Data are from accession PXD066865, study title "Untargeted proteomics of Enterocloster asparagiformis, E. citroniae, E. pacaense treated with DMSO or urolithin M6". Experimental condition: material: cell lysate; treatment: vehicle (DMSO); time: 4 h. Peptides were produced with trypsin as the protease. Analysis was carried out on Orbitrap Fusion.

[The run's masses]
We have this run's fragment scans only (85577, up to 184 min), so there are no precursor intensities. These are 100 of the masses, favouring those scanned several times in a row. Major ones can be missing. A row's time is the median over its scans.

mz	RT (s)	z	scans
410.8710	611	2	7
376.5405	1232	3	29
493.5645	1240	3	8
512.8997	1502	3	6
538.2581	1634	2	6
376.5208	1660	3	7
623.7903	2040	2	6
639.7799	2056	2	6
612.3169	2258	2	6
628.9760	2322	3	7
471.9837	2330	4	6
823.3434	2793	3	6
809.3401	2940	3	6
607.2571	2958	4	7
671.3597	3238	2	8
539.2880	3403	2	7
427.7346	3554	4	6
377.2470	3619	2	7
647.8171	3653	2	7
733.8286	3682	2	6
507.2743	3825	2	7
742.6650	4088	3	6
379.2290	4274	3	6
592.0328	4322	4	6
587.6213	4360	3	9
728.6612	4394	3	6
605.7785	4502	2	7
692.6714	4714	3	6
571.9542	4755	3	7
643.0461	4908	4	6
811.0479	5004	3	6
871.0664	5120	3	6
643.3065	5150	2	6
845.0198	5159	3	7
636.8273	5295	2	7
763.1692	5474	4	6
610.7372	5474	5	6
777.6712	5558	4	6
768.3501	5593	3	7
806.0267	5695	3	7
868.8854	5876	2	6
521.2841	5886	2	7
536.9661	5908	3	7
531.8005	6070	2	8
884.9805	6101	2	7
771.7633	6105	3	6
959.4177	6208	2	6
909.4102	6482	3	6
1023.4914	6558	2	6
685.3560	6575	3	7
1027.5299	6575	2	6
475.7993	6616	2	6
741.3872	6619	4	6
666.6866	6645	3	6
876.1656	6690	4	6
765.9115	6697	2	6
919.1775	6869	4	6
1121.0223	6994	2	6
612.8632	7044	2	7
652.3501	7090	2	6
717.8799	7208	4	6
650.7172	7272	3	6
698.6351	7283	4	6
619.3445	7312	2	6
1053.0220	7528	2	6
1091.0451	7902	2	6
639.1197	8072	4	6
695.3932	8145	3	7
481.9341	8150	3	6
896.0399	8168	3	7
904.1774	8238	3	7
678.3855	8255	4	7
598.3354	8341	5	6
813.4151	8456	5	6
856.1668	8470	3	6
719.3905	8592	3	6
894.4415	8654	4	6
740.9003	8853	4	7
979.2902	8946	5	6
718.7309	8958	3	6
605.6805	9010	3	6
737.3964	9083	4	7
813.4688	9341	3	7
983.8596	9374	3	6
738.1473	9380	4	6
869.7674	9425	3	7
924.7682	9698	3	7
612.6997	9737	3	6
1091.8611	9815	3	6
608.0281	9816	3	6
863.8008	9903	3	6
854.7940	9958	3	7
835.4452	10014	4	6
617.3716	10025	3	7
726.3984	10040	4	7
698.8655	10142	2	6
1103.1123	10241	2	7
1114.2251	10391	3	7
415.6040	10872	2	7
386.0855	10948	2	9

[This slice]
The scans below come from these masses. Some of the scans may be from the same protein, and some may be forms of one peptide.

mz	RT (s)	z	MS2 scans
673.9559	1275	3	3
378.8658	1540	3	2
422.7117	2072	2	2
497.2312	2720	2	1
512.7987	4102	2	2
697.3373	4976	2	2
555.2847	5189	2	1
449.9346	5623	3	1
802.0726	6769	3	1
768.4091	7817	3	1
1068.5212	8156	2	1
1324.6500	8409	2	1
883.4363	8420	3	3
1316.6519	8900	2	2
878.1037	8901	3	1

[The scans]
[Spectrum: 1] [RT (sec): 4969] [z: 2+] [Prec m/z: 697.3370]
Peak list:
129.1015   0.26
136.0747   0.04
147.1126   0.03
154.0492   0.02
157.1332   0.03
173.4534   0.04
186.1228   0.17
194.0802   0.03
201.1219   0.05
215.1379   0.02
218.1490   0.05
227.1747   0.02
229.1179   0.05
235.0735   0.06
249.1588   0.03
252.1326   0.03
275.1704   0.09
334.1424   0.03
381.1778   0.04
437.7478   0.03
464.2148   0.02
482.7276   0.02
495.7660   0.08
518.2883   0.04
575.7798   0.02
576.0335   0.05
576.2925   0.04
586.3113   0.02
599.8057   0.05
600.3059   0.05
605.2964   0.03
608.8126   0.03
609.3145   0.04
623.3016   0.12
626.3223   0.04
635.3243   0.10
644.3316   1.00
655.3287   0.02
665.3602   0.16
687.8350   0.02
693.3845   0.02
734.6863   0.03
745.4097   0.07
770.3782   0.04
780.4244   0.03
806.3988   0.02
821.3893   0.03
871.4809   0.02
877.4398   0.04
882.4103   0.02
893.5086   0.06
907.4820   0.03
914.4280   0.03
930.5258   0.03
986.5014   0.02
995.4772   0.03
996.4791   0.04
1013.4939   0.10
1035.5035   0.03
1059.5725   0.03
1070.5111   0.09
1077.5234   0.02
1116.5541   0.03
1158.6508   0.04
Candidates: unknown

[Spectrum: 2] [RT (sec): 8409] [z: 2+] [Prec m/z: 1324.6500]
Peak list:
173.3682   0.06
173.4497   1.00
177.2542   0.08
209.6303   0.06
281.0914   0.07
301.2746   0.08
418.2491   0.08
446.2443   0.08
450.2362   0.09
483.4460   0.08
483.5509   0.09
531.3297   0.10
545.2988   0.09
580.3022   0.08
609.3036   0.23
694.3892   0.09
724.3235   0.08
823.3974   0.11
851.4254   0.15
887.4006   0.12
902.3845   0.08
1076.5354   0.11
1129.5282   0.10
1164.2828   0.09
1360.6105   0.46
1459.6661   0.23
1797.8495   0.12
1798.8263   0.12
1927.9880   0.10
Candidates:
#1 AFLGGLYEGPAIVGSSLEYDSIM(+15.99)SR	0.90
Source protein: Uroporphyrinogen decarboxylase (ABID13_002834, A0ABV2FYS1, Enterocloster citroniae)
Assignments: b5 = 446.2443, y5 = 609.3036, y6 = 724.3235, y7-CH4SO = 823.3974, b8 = 851.4254, y7 = 887.4006, b11 = 1076.5354, y9 = 1129.5282, y12 = 1360.6105, y13 = 1459.6661, y17 = 1797.8495

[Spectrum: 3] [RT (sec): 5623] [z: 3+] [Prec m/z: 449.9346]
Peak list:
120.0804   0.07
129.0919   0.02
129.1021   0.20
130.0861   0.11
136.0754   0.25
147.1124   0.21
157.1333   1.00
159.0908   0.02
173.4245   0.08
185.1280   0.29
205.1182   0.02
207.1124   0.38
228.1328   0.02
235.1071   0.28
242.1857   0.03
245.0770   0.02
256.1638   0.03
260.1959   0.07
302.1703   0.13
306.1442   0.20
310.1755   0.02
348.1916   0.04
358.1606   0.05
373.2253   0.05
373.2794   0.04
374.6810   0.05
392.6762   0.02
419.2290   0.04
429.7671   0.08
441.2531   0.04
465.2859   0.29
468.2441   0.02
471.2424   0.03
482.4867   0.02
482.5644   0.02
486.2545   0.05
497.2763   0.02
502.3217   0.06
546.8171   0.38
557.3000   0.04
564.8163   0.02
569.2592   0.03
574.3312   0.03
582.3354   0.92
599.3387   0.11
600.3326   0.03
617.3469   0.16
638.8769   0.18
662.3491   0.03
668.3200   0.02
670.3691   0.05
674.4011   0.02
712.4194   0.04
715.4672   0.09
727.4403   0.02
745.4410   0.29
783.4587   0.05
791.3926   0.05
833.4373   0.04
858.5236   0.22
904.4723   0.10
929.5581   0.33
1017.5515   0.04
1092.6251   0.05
Candidates:
#1 ALAYALKDELLK	0.99
Source protein: GHMP kinase (WMQ36_11530, A0ABV1D5C9, Enterocloster hominis)
Assignments: y1-H2O = 129.1021, y1-NH3 = 130.0861, imm(Y) = 136.0754, y1 = 147.1124, a2 = 157.1333, b2 = 185.1280, int(AY-CO) = 207.1124, int(AY) = 235.1071, y2-H2O = 242.1857, int(DE) = 245.0770, b3 = 256.1638, y2 = 260.1959, int(AYA) = 306.1442, int(LAY) = 348.1916, int(DEL) = 358.1606, y6^2 = 373.2253, y3 = 373.2794, b4 = 419.2290, y7^2 = 429.7671, y8^2 = 465.2859, int(DELL) = 471.2424, int(LKDE) = 486.2545, y4 = 502.3217, y9^2 = 546.8171, y10^2 = 582.3354, y5-H2O = 599.3387, y5 = 617.3469, y11^2 = 638.8769, y6 = 745.4410, y7 = 858.5236, y8 = 929.5581, y9 = 1092.6251

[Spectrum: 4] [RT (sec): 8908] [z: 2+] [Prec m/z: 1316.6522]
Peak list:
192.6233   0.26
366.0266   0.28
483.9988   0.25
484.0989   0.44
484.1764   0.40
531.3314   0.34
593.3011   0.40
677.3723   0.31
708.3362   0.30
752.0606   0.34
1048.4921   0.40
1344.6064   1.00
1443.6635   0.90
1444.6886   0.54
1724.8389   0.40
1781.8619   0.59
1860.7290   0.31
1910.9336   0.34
Compared with scan 2, the neutral mass is about 16.00 Da lighter. Moved by the same mass: scan 2's y5 to 593.3011, y6 to 708.3362, y12 to 1344.6064, y13 to 1443.6635, y17 to 1781.8619.
Candidates:
#1 AFLGGLYEGPAIVGSSLEYDSIMSR	0.90
Source protein: Uroporphyrinogen decarboxylase (ABID13_002834, A0ABV2FYS1, Enterocloster citroniae)
Assignments: y5 = 593.3011, y6 = 708.3362, y12 = 1344.6064, y13 = 1443.6635, y16 = 1724.8389, y17 = 1781.8619, y18 = 1910.9336

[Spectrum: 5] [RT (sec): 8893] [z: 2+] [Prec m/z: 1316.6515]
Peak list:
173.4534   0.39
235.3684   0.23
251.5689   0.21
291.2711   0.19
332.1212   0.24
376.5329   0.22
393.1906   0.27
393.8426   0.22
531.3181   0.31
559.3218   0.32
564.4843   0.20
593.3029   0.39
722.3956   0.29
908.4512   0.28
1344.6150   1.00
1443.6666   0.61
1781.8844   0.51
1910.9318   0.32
Same precursor as scan 4 and at about the same time. Shared peaks include that scan's y5, y12, y13, y17 and y18.
Candidates:
#1 AFLGGLYEGPAIVGSSLEYDSIMSR	0.90
Source protein: Uroporphyrinogen decarboxylase (ABID13_002834, A0ABV2FYS1, Enterocloster citroniae)
Assignments: y3 = 393.1906, b6 = 559.3218, y5 = 593.3029, b7 = 722.3956, b9 = 908.4512, y12 = 1344.6150, y13 = 1443.6666, y17 = 1781.8844, y18 = 1910.9318

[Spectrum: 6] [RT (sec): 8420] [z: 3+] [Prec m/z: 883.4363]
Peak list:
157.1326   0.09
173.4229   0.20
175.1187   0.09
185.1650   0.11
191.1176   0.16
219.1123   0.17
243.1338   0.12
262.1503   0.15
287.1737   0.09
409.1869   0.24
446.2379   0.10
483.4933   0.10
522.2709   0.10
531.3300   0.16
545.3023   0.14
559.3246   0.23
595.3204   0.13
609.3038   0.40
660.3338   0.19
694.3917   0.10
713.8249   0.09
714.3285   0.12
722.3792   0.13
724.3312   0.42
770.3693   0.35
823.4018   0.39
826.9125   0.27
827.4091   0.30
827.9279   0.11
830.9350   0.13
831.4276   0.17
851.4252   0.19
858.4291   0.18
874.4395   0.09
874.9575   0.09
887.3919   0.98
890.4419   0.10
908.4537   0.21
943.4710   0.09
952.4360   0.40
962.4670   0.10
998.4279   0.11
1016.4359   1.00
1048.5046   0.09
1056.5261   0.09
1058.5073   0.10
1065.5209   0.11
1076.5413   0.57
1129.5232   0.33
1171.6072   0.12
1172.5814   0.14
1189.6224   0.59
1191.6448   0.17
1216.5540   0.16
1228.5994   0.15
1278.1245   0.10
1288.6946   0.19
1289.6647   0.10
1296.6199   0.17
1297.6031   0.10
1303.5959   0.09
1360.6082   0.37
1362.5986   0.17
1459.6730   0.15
Same neutral mass as scan 2, at another charge and at about the same time. Shared peaks include scan 2's b8, b11, y5, y6, y7, y9, y12 and y13.
Candidates:
#1 AFLGGLYEGPAIVGSSLEYDSIM(+15.99)SR	0.99
Source protein: Uroporphyrinogen decarboxylase (ABID13_002834, A0ABV2FYS1, Enterocloster citroniae)
Assignments: y1 = 175.1187, a2 = 191.1176, b2 = 219.1123, int(LE) = 243.1338, y2 = 262.1503, y3 = 409.1869, b5 = 446.2379, y4 = 522.2709, a6 = 531.3300, y5-CH4SO = 545.3023, b6 = 559.3246, y5 = 609.3038, y6-CH4SO = 660.3338, a7 = 694.3917, b7 = 722.3792, y6 = 724.3312, b8 = 851.4252, y7 = 887.3919, b9-H2O = 890.4419, b9 = 908.4537, y8-CH4SO = 952.4360, y8-H2O = 998.4279, y8 = 1016.4359, y9-CH4SO = 1065.5209, b11 = 1076.5413, y9 = 1129.5232, b12-H2O = 1171.6072, b12 = 1189.6224, y10 = 1216.5540, b13 = 1288.6946, y11 = 1303.5959, y12 = 1360.6082, y13 = 1459.6730

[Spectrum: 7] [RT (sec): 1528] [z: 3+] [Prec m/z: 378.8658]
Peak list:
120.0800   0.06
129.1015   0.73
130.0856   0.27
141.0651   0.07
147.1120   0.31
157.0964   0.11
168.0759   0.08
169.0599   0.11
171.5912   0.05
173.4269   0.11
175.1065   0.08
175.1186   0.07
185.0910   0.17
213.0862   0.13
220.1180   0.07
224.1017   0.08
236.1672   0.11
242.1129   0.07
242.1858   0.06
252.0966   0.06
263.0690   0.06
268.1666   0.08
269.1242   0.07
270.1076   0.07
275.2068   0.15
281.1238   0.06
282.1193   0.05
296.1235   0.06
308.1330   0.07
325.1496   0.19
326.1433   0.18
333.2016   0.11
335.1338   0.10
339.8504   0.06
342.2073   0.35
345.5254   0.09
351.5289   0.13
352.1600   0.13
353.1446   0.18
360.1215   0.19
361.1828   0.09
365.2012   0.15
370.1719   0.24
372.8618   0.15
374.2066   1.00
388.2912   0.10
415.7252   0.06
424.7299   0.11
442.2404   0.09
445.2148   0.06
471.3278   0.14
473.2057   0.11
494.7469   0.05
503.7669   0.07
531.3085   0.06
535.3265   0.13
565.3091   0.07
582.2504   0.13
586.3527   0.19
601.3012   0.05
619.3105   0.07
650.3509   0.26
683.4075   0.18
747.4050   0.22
Candidates:
#1 QGTTPDM(+15.99)IKK	0.99
Source protein: Uroporphyrinogen decarboxylase (ABID13_002834, A0ABV2FYS1, Enterocloster citroniae)
Assignments: y1-H2O = 129.1015, y1-NH3 = 130.0856, y1 = 147.1120, b2-H2O = 168.0759, b2-NH3 = 169.0599, int(PD-CO) = 185.0910, int(PD) = 213.0862, y4-CH4SO^2 = 236.1672, int(IK) = 242.1858, int(DM(+15.99)) = 263.0690, y4^2 = 268.1666, b3-H2O = 269.1242, b3-NH3 = 270.1076, y2 = 275.2068, y6-CH4SO^2 = 342.2073, int(PDM(+15.99)) = 360.1215, y6-H2O^2 = 365.2012, b4-H2O = 370.1719, precursor-H2O^3 = 372.8618, y6^2 = 374.2066, y3 = 388.2912, y7-H2O^2 = 415.7252, y7^2 = 424.7299, y4-CH4SO = 471.3278, int(PDM(+15.99)I) = 473.2057, y9^2 = 503.7669, y4 = 535.3265, b6-H2O = 582.2504, y5-CH4SO = 586.3527, int(PDM(+15.99)IK) = 601.3012, y5 = 650.3509, y6-CH4SO = 683.4075, y6 = 747.4050

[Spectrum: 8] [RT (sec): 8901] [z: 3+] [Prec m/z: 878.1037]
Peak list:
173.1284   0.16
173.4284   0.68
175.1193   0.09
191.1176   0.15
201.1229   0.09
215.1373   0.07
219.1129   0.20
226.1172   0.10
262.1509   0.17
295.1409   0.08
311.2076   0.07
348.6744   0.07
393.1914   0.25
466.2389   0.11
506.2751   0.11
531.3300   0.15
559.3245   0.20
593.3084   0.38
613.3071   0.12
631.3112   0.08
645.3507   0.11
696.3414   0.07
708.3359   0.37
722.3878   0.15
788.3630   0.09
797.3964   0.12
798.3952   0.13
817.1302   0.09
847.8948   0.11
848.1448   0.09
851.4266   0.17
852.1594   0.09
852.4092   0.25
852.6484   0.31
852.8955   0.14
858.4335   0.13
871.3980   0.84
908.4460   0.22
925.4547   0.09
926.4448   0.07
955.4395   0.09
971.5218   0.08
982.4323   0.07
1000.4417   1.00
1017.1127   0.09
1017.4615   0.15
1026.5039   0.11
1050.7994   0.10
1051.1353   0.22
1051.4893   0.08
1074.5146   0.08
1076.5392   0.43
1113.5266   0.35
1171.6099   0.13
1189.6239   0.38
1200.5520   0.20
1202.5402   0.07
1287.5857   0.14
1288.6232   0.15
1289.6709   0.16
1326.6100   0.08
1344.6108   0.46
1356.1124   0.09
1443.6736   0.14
The same neutral mass as scan 4, in a different charge state and at about the same time. Recurring here: scan 4's y5, y6, y12 and y13.
Candidates:
#1 AFLGGLYEGPAIVGSSLEYDSIMSR	0.99
Source protein: Uroporphyrinogen decarboxylase (ABID13_002834, A0ABV2FYS1, Enterocloster citroniae)
Assignments: int(SL-CO) = 173.1284, y1 = 175.1193, a2 = 191.1176, int(SL) = 201.1229, b2 = 219.1129, int(GPA) = 226.1172, y2 = 262.1509, y3 = 393.1914, y4 = 506.2751, a6 = 531.3300, b6 = 559.3245, y5 = 593.3084, y6 = 708.3359, b7 = 722.3878, b8 = 851.4266, y7 = 871.3980, b9 = 908.4460, y8-H2O = 982.4323, y8 = 1000.4417, b11 = 1076.5392, y9 = 1113.5266, b12-H2O = 1171.6099, b12 = 1189.6239, y10 = 1200.5520, y11 = 1287.5857, y12-H2O = 1326.6100, y12 = 1344.6108, y13 = 1443.6736

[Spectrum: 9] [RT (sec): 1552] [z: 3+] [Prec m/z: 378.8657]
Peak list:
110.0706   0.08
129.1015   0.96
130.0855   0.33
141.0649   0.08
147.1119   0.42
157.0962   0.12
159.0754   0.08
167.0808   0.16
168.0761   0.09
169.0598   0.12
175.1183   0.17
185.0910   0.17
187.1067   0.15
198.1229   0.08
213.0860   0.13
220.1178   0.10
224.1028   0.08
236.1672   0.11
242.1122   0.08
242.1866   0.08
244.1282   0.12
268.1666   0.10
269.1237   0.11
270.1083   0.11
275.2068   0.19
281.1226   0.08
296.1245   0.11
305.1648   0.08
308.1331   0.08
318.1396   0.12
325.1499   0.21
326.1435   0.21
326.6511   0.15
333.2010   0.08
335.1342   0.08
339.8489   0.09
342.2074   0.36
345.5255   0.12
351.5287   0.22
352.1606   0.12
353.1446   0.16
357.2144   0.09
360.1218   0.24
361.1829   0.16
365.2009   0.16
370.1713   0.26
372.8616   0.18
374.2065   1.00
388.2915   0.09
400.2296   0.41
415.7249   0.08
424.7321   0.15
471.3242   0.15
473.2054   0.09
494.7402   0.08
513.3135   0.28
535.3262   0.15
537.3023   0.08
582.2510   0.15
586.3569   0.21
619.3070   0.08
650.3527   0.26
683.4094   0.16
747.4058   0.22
The same precursor as scan 7 and at about the same time. Shared peaks include scan 7's y2, y3, y4, y4^2, y5, y6, y6^2 and y7^2.
Candidates:
#1 QGTTPDM(+15.99)IKK	0.99
Source protein: Uroporphyrinogen decarboxylase (ABID13_002834, A0ABV2FYS1, Enterocloster citroniae)
Assignments: y1-H2O = 129.1015, y1-NH3 = 130.0855, y1 = 147.1119, b2-H2O = 168.0761, b2-NH3 = 169.0598, y4-CH4SO^2 = 236.1672, y4^2 = 268.1666, b3-H2O = 269.1237, b3-NH3 = 270.1083, y2 = 275.2068, y6-CH4SO^2 = 342.2074, int(PDM(+15.99)) = 360.1218, y6-H2O^2 = 365.2009, b4-H2O = 370.1713, precursor-H2O^3 = 372.8616, y6^2 = 374.2065, y3 = 388.2915, y7-H2O^2 = 415.7249, y7^2 = 424.7321, y4-CH4SO = 471.3242, int(PDM(+15.99)I) = 473.2054, b9^2 = 494.7402, y4 = 535.3262, b6-H2O = 582.2510, y5-CH4SO = 586.3569, y5 = 650.3527, y6-CH4SO = 683.4094, y6 = 747.4058

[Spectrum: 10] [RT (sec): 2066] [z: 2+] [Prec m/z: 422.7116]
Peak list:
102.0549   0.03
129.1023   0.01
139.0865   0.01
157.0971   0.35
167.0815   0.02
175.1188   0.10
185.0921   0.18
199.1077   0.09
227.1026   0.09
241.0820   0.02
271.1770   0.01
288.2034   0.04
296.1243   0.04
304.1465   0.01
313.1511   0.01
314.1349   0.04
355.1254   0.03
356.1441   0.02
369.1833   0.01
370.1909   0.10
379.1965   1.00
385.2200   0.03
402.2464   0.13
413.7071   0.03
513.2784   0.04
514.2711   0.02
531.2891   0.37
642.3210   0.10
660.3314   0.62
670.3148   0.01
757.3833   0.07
Candidates:
#1 SPEENLR	0.99
Source protein: Uroporphyrinogen decarboxylase (ABID13_002834, A0ABV2FYS1, Enterocloster citroniae)
Assignments: imm(E) = 102.0549, a2 = 157.0971, b2-H2O = 167.0815, y1 = 175.1188, b2 = 185.0921, int(PE-CO) = 199.1077, int(PE) = 227.1026, y2-NH3 = 271.1770, y2 = 288.2034, b3-H2O = 296.1243, b3 = 314.1349, int(PEE) = 356.1441, y6-H2O^2 = 370.1909, y6^2 = 379.1965, y3-NH3 = 385.2200, y3 = 402.2464, precursor-H2O^2 = 413.7071, y4-H2O = 513.2784, y4 = 531.2891, y5-H2O = 642.3210, y5 = 660.3314, y6 = 757.3833

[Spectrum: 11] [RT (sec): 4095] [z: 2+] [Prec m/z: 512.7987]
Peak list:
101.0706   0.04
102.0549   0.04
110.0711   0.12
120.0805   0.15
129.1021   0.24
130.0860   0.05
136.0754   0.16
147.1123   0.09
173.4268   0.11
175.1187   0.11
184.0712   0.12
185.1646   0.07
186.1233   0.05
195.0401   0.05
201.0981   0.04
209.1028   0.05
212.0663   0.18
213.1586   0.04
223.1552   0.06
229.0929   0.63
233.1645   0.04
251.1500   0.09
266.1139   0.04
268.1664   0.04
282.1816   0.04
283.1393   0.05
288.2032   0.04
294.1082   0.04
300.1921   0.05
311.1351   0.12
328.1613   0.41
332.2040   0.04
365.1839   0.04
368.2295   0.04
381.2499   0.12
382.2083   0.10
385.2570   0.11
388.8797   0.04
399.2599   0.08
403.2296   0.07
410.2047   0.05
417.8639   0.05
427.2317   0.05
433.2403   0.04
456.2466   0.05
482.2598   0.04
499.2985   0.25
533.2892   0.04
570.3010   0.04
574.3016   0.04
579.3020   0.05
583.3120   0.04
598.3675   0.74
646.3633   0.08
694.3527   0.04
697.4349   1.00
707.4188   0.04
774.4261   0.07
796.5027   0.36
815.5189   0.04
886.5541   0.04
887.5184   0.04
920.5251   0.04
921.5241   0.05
Candidates:
#1 NNVVVNPLR	0.99
Source protein: GHMP kinase (WMQ36_11530, A0ABV1D5C9, Enterocloster hominis)
Assignments: y1 = 175.1187, a2 = 201.0981, b2-NH3 = 212.0663, b2 = 229.0929, y2 = 288.2032, b3-NH3 = 311.1351, b3 = 328.1613, y3-NH3 = 368.2295, y3 = 385.2570, b4-NH3 = 410.2047, b4 = 427.2317, y4 = 499.2985, y5 = 598.3675, y6 = 697.4349, y7 = 796.5027

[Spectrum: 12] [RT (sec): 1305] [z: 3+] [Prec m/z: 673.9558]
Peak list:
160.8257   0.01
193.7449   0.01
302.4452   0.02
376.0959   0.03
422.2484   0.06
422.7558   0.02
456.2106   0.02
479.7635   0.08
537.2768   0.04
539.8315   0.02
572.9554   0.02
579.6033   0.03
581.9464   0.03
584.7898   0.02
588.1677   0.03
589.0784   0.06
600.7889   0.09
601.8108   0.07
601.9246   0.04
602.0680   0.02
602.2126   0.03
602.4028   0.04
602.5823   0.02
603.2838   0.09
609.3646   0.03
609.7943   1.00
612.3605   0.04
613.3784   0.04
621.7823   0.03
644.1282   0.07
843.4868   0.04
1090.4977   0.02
Candidates: no reliable match

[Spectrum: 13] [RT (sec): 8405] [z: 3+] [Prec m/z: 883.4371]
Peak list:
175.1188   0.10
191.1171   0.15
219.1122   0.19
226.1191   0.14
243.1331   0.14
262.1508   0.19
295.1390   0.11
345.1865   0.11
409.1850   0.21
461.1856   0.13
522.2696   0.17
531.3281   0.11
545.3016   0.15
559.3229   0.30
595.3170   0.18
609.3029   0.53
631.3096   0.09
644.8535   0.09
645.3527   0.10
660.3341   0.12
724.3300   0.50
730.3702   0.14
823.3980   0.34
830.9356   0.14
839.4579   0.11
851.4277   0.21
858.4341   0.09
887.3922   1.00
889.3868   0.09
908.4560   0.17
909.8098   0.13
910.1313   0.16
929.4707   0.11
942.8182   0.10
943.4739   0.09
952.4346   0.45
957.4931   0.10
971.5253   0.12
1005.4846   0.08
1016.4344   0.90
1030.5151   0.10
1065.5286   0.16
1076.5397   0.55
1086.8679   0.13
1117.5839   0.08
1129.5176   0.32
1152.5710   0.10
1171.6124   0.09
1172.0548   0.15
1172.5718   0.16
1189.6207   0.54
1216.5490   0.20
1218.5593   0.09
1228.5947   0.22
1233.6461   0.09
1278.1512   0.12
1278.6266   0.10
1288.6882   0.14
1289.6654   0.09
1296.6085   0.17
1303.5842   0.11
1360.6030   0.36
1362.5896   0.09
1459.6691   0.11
Same precursor as scan 6 and at about the same time. Recurring here: that scan's y6, y7, y8, y9, y10, y11, y12 and y13.
Candidates:
#1 AFLGGLYEGPAIVGSSLEYDSIM(+15.99)SR	0.99
Source protein: Uroporphyrinogen decarboxylase (ABID13_002834, A0ABV2FYS1, Enterocloster citroniae)
Assignments: y1 = 175.1188, a2 = 191.1171, b2 = 219.1122, int(GPA) = 226.1191, int(LE) = 243.1331, y2 = 262.1508, y3-CH4SO = 345.1865, y3 = 409.1850, y4 = 522.2696, a6 = 531.3281, y5-CH4SO = 545.3016, b6 = 559.3229, y5 = 609.3029, y6-CH4SO = 660.3341, y6 = 724.3300, y7-CH4SO = 823.3980, b8 = 851.4277, y7 = 887.3922, b9 = 908.4560, y8-CH4SO = 952.4346, y8 = 1016.4344, b11 = 1076.5397, y9 = 1129.5176, b12-H2O = 1171.6124, b12 = 1189.6207, y10 = 1216.5490, b13 = 1288.6882, y12-CH4SO = 1296.6085, y11 = 1303.5842, y12 = 1360.6030, y13 = 1459.6691

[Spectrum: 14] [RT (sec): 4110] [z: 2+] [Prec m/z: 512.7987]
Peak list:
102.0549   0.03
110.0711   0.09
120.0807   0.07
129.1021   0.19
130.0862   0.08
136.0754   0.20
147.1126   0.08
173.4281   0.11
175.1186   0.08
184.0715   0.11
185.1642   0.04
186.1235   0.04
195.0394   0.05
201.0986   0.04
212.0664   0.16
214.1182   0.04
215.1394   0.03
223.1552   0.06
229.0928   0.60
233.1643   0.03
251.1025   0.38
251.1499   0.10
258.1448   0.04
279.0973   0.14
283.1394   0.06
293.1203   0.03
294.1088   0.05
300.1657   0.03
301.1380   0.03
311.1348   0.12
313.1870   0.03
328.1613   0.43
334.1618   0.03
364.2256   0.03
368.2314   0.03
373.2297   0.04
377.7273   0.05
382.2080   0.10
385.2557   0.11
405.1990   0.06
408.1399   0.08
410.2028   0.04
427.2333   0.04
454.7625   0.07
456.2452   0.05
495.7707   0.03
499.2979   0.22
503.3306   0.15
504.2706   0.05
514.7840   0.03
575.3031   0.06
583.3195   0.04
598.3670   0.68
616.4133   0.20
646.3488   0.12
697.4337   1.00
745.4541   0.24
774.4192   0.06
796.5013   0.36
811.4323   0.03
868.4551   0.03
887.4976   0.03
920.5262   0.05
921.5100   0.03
Same precursor as scan 11 and at about the same time. Shared peaks include scan 11's b3, b4, y1, y3, y4, y5, y6 and y7.
Candidates:
#1 NNVVVNPLR	0.99
Source protein: GHMP kinase (WMQ36_11530, A0ABV1D5C9, Enterocloster hominis)
Assignments: y1 = 175.1186, int(NV-CO) = 186.1235, a2 = 201.0986, b2-NH3 = 212.0664, int(NV) = 214.1182, b2 = 229.0928, a3 = 300.1657, b3-NH3 = 311.1348, int(NVV) = 313.1870, b3 = 328.1613, y3-NH3 = 368.2314, y3 = 385.2557, b4-NH3 = 410.2028, b4 = 427.2333, y4 = 499.2979, y5 = 598.3670, y6 = 697.4337, y7 = 796.5013

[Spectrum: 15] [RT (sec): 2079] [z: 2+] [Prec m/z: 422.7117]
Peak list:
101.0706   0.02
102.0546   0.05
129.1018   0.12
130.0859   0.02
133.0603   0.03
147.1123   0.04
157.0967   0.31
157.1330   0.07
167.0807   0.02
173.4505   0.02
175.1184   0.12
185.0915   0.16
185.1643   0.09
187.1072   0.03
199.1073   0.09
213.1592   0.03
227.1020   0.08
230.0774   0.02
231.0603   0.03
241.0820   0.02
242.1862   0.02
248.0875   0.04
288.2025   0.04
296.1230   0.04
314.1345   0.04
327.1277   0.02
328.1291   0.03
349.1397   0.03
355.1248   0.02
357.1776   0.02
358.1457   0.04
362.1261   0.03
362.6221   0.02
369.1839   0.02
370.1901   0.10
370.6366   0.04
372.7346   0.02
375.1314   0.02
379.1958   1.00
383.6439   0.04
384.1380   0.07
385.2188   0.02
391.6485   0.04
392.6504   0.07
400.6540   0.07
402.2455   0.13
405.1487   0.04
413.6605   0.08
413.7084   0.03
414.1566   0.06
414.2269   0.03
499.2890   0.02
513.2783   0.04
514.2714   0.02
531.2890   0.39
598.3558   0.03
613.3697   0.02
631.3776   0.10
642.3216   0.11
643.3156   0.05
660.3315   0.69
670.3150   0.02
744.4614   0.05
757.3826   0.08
Same precursor as scan 10 and at about the same time. Shared peaks include scan 10's b3, y1, y2, y3, y4, y5, y6 and y6^2.
Candidates:
#1 SPEENLR	0.99
Source protein: Uroporphyrinogen decarboxylase (ABID13_002834, A0ABV2FYS1, Enterocloster citroniae)
Assignments: imm(E) = 102.0546, a2 = 157.0967, b2-H2O = 167.0807, y1 = 175.1184, b2 = 185.0915, int(PE-CO) = 199.1073, int(PE) = 227.1020, y2 = 288.2025, b3-H2O = 296.1230, b3 = 314.1345, int(ENL) = 357.1776, y6-H2O^2 = 370.1901, y6^2 = 379.1958, y3-NH3 = 385.2188, y3 = 402.2455, precursor-H2O^2 = 413.7084, y4-H2O = 513.2783, y4 = 531.2890, y5-H2O = 642.3216, y5 = 660.3315, y6 = 757.3826

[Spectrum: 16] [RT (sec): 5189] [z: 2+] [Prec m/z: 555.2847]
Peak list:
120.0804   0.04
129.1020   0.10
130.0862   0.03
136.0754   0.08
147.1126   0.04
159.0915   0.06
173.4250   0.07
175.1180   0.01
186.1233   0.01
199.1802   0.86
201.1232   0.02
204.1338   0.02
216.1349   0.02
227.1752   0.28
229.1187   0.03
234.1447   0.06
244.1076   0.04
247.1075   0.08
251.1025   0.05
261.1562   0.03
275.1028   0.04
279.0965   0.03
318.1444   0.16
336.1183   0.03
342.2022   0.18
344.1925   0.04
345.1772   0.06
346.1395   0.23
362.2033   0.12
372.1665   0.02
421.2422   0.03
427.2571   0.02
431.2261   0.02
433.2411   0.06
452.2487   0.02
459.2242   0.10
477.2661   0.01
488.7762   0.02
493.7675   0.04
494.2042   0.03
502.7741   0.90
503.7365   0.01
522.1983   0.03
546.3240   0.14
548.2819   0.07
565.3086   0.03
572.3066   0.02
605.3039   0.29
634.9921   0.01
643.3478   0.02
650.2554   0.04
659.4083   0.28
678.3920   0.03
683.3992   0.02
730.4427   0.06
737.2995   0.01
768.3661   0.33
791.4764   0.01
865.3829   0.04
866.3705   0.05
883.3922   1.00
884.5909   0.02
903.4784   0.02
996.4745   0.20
Candidates:
#1 LLDYGWQSK	0.99
Source protein: GHMP kinase (WMQ36_11530, A0ABV1D5C9, Enterocloster hominis)
Assignments: y1-H2O = 129.1020, y1-NH3 = 130.0862, imm(Y) = 136.0754, y1 = 147.1126, imm(W) = 159.0915, a2 = 199.1802, int(LD-CO) = 201.1232, y2-H2O = 216.1349, b2 = 227.1752, int(LD) = 229.1187, y2 = 234.1447, int(GW) = 244.1076, int(DY-CO) = 251.1025, int(DY) = 279.0965, int(DYG) = 336.1183, b3 = 342.2022, y3-H2O = 344.1925, y3-NH3 = 345.1772, y3 = 362.2033, int(GWQ) = 372.1665, int(DYGW) = 522.1983, y4 = 548.2819, y5 = 605.3039, y6 = 768.3661, y7-H2O = 865.3829, y7-NH3 = 866.3705, y7 = 883.3922, y8 = 996.4745

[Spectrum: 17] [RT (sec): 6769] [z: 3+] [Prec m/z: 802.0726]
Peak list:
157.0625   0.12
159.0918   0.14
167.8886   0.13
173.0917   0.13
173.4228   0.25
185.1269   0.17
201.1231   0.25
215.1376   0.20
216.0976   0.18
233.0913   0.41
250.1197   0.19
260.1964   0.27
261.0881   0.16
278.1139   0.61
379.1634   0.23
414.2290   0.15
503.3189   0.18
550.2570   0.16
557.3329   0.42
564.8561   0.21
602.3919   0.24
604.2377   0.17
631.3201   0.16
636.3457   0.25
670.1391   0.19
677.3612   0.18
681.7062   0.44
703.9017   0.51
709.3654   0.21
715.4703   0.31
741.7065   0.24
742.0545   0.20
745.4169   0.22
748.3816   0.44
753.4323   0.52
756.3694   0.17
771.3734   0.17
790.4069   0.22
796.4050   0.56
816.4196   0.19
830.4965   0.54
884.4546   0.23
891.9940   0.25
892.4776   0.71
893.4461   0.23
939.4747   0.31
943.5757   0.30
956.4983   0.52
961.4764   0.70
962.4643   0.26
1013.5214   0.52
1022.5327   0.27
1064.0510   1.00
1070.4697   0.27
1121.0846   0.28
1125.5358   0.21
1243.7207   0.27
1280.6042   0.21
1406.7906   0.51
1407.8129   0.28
Candidates:
#1 YNTNENYVYDGKLDLVTAALK	0.99
Source protein: GHMP kinase (WMQ36_11530, A0ABV1D5C9, Enterocloster hominis)
Assignments: int(TA) = 173.0917, int(AL) = 185.1269, int(VT) = 201.1231, int(NT) = 216.0976, a2 = 250.1197, y2 = 260.1964, b2-NH3 = 261.0881, b2 = 278.1139, b3 = 379.1634, y5 = 503.3189, y11^2 = 564.8561, y6 = 602.3919, b5-H2O = 604.2377, y13^2 = 703.9017, y7 = 715.4703, y14^2 = 753.4323, precursor-NH3^3 = 796.4050, y8 = 830.4965, y16^2 = 891.9940, y9 = 943.5757, y17^2 = 956.4983, y18^2 = 1013.5214, y19^2 = 1064.0510, y20^2 = 1121.0846, y12 = 1243.7207, y13 = 1406.7906

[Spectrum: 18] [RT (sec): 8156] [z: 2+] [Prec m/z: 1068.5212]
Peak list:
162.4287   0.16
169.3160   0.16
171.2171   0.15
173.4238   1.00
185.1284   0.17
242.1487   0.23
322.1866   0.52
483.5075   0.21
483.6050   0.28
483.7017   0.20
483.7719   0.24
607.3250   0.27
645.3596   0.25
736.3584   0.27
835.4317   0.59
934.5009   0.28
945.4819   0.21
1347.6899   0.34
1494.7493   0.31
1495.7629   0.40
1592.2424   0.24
Candidates:
#1 GANVGDGAFGENLVVEGLDFR	0.90
Source protein: Molybdenum cofactor synthesis domain-containing protein (ABID13_002722, A0ABV2FYG4, Enterocloster citroniae)
Assignments: y2 = 322.1866, y5 = 607.3250, y6 = 736.3584, y7 = 835.4317, y8 = 934.5009, y12 = 1347.6899, y13 = 1494.7493, y13 M+1 = 1495.7629

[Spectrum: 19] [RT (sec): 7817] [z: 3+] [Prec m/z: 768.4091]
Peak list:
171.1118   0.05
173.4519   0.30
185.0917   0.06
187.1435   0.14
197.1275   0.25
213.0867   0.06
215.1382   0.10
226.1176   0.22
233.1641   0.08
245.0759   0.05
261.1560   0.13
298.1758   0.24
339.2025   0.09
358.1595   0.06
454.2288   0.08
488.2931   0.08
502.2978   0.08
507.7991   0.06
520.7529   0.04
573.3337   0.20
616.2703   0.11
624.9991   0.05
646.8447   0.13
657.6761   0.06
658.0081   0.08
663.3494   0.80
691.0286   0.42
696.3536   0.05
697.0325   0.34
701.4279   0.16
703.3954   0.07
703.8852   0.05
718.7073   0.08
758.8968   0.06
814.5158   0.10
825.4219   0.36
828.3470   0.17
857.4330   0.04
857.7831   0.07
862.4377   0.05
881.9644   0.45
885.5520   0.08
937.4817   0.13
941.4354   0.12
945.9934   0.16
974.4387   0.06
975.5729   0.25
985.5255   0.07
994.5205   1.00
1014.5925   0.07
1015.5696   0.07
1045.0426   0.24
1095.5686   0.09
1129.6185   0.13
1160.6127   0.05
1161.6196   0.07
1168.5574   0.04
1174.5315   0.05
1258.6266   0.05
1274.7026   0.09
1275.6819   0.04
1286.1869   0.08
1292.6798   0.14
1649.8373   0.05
Candidates:
#1 ITTPQIDELYDEALKAGALGGK	0.99
Source protein: GHMP kinase (WMQ36_11530, A0ABV1D5C9, Enterocloster hominis)
Assignments: int(LG) = 171.1118, a2 = 187.1435, b2-H2O = 197.1275, b2 = 215.1382, int(PQ) = 226.1176, int(DE) = 245.0759, y3 = 261.1560, b3-H2O = 298.1758, int(PQI) = 339.2025, int(IDE) = 358.1595, int(PQID) = 454.2288, y6 = 502.2978, y11^2 = 507.7991, y7 = 573.3337, y13^2 = 646.8447, y19^3 = 663.3494, int(PQIDEL) = 696.3536, y20^3 = 697.0325, y8 = 701.4279, y15-H2O^2 = 758.8968, y9 = 814.5158, y16^2 = 825.4219, b15-NH3^2 = 857.4330, y17^2 = 881.9644, y10 = 885.5520, y18-NH3^2 = 937.4817, y18^2 = 945.9934, y19^2 = 994.5205, y11 = 1014.5925, y20^2 = 1045.0426, y21^2 = 1095.5686, y12 = 1129.6185, y13 = 1292.6798, y16 = 1649.8373

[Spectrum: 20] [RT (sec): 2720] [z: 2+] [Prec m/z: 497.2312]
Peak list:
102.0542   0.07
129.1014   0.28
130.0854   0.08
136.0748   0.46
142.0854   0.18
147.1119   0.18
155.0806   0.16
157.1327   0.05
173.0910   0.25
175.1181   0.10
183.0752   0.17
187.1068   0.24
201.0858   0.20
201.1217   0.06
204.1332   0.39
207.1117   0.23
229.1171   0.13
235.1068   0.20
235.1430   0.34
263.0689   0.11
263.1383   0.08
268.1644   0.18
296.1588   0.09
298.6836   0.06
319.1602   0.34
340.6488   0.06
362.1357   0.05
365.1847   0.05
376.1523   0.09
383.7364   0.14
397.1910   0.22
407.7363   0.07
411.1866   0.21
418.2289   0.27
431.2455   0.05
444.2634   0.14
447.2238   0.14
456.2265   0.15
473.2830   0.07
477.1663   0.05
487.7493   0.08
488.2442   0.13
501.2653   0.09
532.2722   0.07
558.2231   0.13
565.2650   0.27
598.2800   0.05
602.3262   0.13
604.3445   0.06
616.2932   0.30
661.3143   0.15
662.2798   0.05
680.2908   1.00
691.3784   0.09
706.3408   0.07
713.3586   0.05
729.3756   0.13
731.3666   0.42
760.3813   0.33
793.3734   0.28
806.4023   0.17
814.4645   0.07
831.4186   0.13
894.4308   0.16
Candidates:
#1 EAIDM(+15.99)VDGK	0.99
Source protein: Uroporphyrinogen decarboxylase (ABID13_002834, A0ABV2FYS1, Enterocloster citroniae)
Assignments: a1 = 102.0542, y1-H2O = 129.1014, y1-NH3 = 130.0854, y1 = 147.1119, a2 = 173.0910, b2-H2O = 183.0752, y2-NH3 = 187.1068, b2 = 201.0858, int(ID-CO) = 201.1217, y2 = 204.1332, int(ID) = 229.1171, int(DM(+15.99)) = 263.0689, b3-H2O = 296.1588, y3 = 319.1602, y6^2 = 340.6488, int(DM(+15.99)V) = 362.1357, int(IDM(+15.99)) = 376.1523, y7^2 = 397.1910, b4-H2O = 411.1866, y4 = 418.2289, int(DM(+15.99)VD) = 477.1663, y5-CH4SO = 501.2653, b5-H2O = 558.2231, y5 = 565.2650, y6-CH4SO = 616.2932, y6-H2O = 662.2798, y6 = 680.2908, y7-CH4SO = 729.3756, y7 = 793.3734

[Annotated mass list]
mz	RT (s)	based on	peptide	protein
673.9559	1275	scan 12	no label	-
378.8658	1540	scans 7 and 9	QGTTPDM(+15.99)IKK	Uroporphyrinogen decarboxylase (A0ABV2FYS1)
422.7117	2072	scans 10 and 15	SPEENLR	Uroporphyrinogen decarboxylase (A0ABV2FYS1)
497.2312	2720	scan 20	EAIDM(+15.99)VDGK	Uroporphyrinogen decarboxylase (A0ABV2FYS1)
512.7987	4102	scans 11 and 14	NNVVVNPLR	GHMP kinase (A0ABV1D5C9)
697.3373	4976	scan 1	no label	-
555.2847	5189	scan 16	LLDYGWQSK	GHMP kinase (A0ABV1D5C9)
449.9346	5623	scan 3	ALAYALKDELLK	GHMP kinase (A0ABV1D5C9)
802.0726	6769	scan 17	YNTNENYVYDGKLDLVTAALK	GHMP kinase (A0ABV1D5C9)
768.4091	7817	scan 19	ITTPQIDELYDEALKAGALGGK	GHMP kinase (A0ABV1D5C9)
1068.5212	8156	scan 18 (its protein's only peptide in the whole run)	GANVGDGAFGENLVVEGLDFR	Molybdenum cofactor synthesis domain-containing protein (A0ABV2FYG4) (rests on one peptide)
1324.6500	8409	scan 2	AFLGGLYEGPAIVGSSLEYDSIM(+15.99)SR	Uroporphyrinogen decarboxylase (A0ABV2FYS1)
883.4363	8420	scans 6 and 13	AFLGGLYEGPAIVGSSLEYDSIM(+15.99)SR	Uroporphyrinogen decarboxylase (A0ABV2FYS1)
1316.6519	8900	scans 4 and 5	AFLGGLYEGPAIVGSSLEYDSIMSR	Uroporphyrinogen decarboxylase (A0ABV2FYS1)
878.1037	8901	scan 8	AFLGGLYEGPAIVGSSLEYDSIMSR	Uroporphyrinogen decarboxylase (A0ABV2FYS1)

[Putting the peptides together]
- Scans 2, 4, 5, 6, 7, 8, 9, 10, 13, 15 and 20: 4 peptides of Uroporphyrinogen decarboxylase (ABID13_002834, A0ABV2FYS1, Enterocloster citroniae). These scans cover residues 264-298, 302-310 and 324-330 of its 339 residues.
- Scans 3, 11, 14, 16, 17 and 19: 5 peptides of GHMP kinase (WMQ36_11530, A0ABV1D5C9, Enterocloster hominis). These scans cover residues 65-85, 172-180, 229-240, 249-257 and 264-285 of its 356 residues.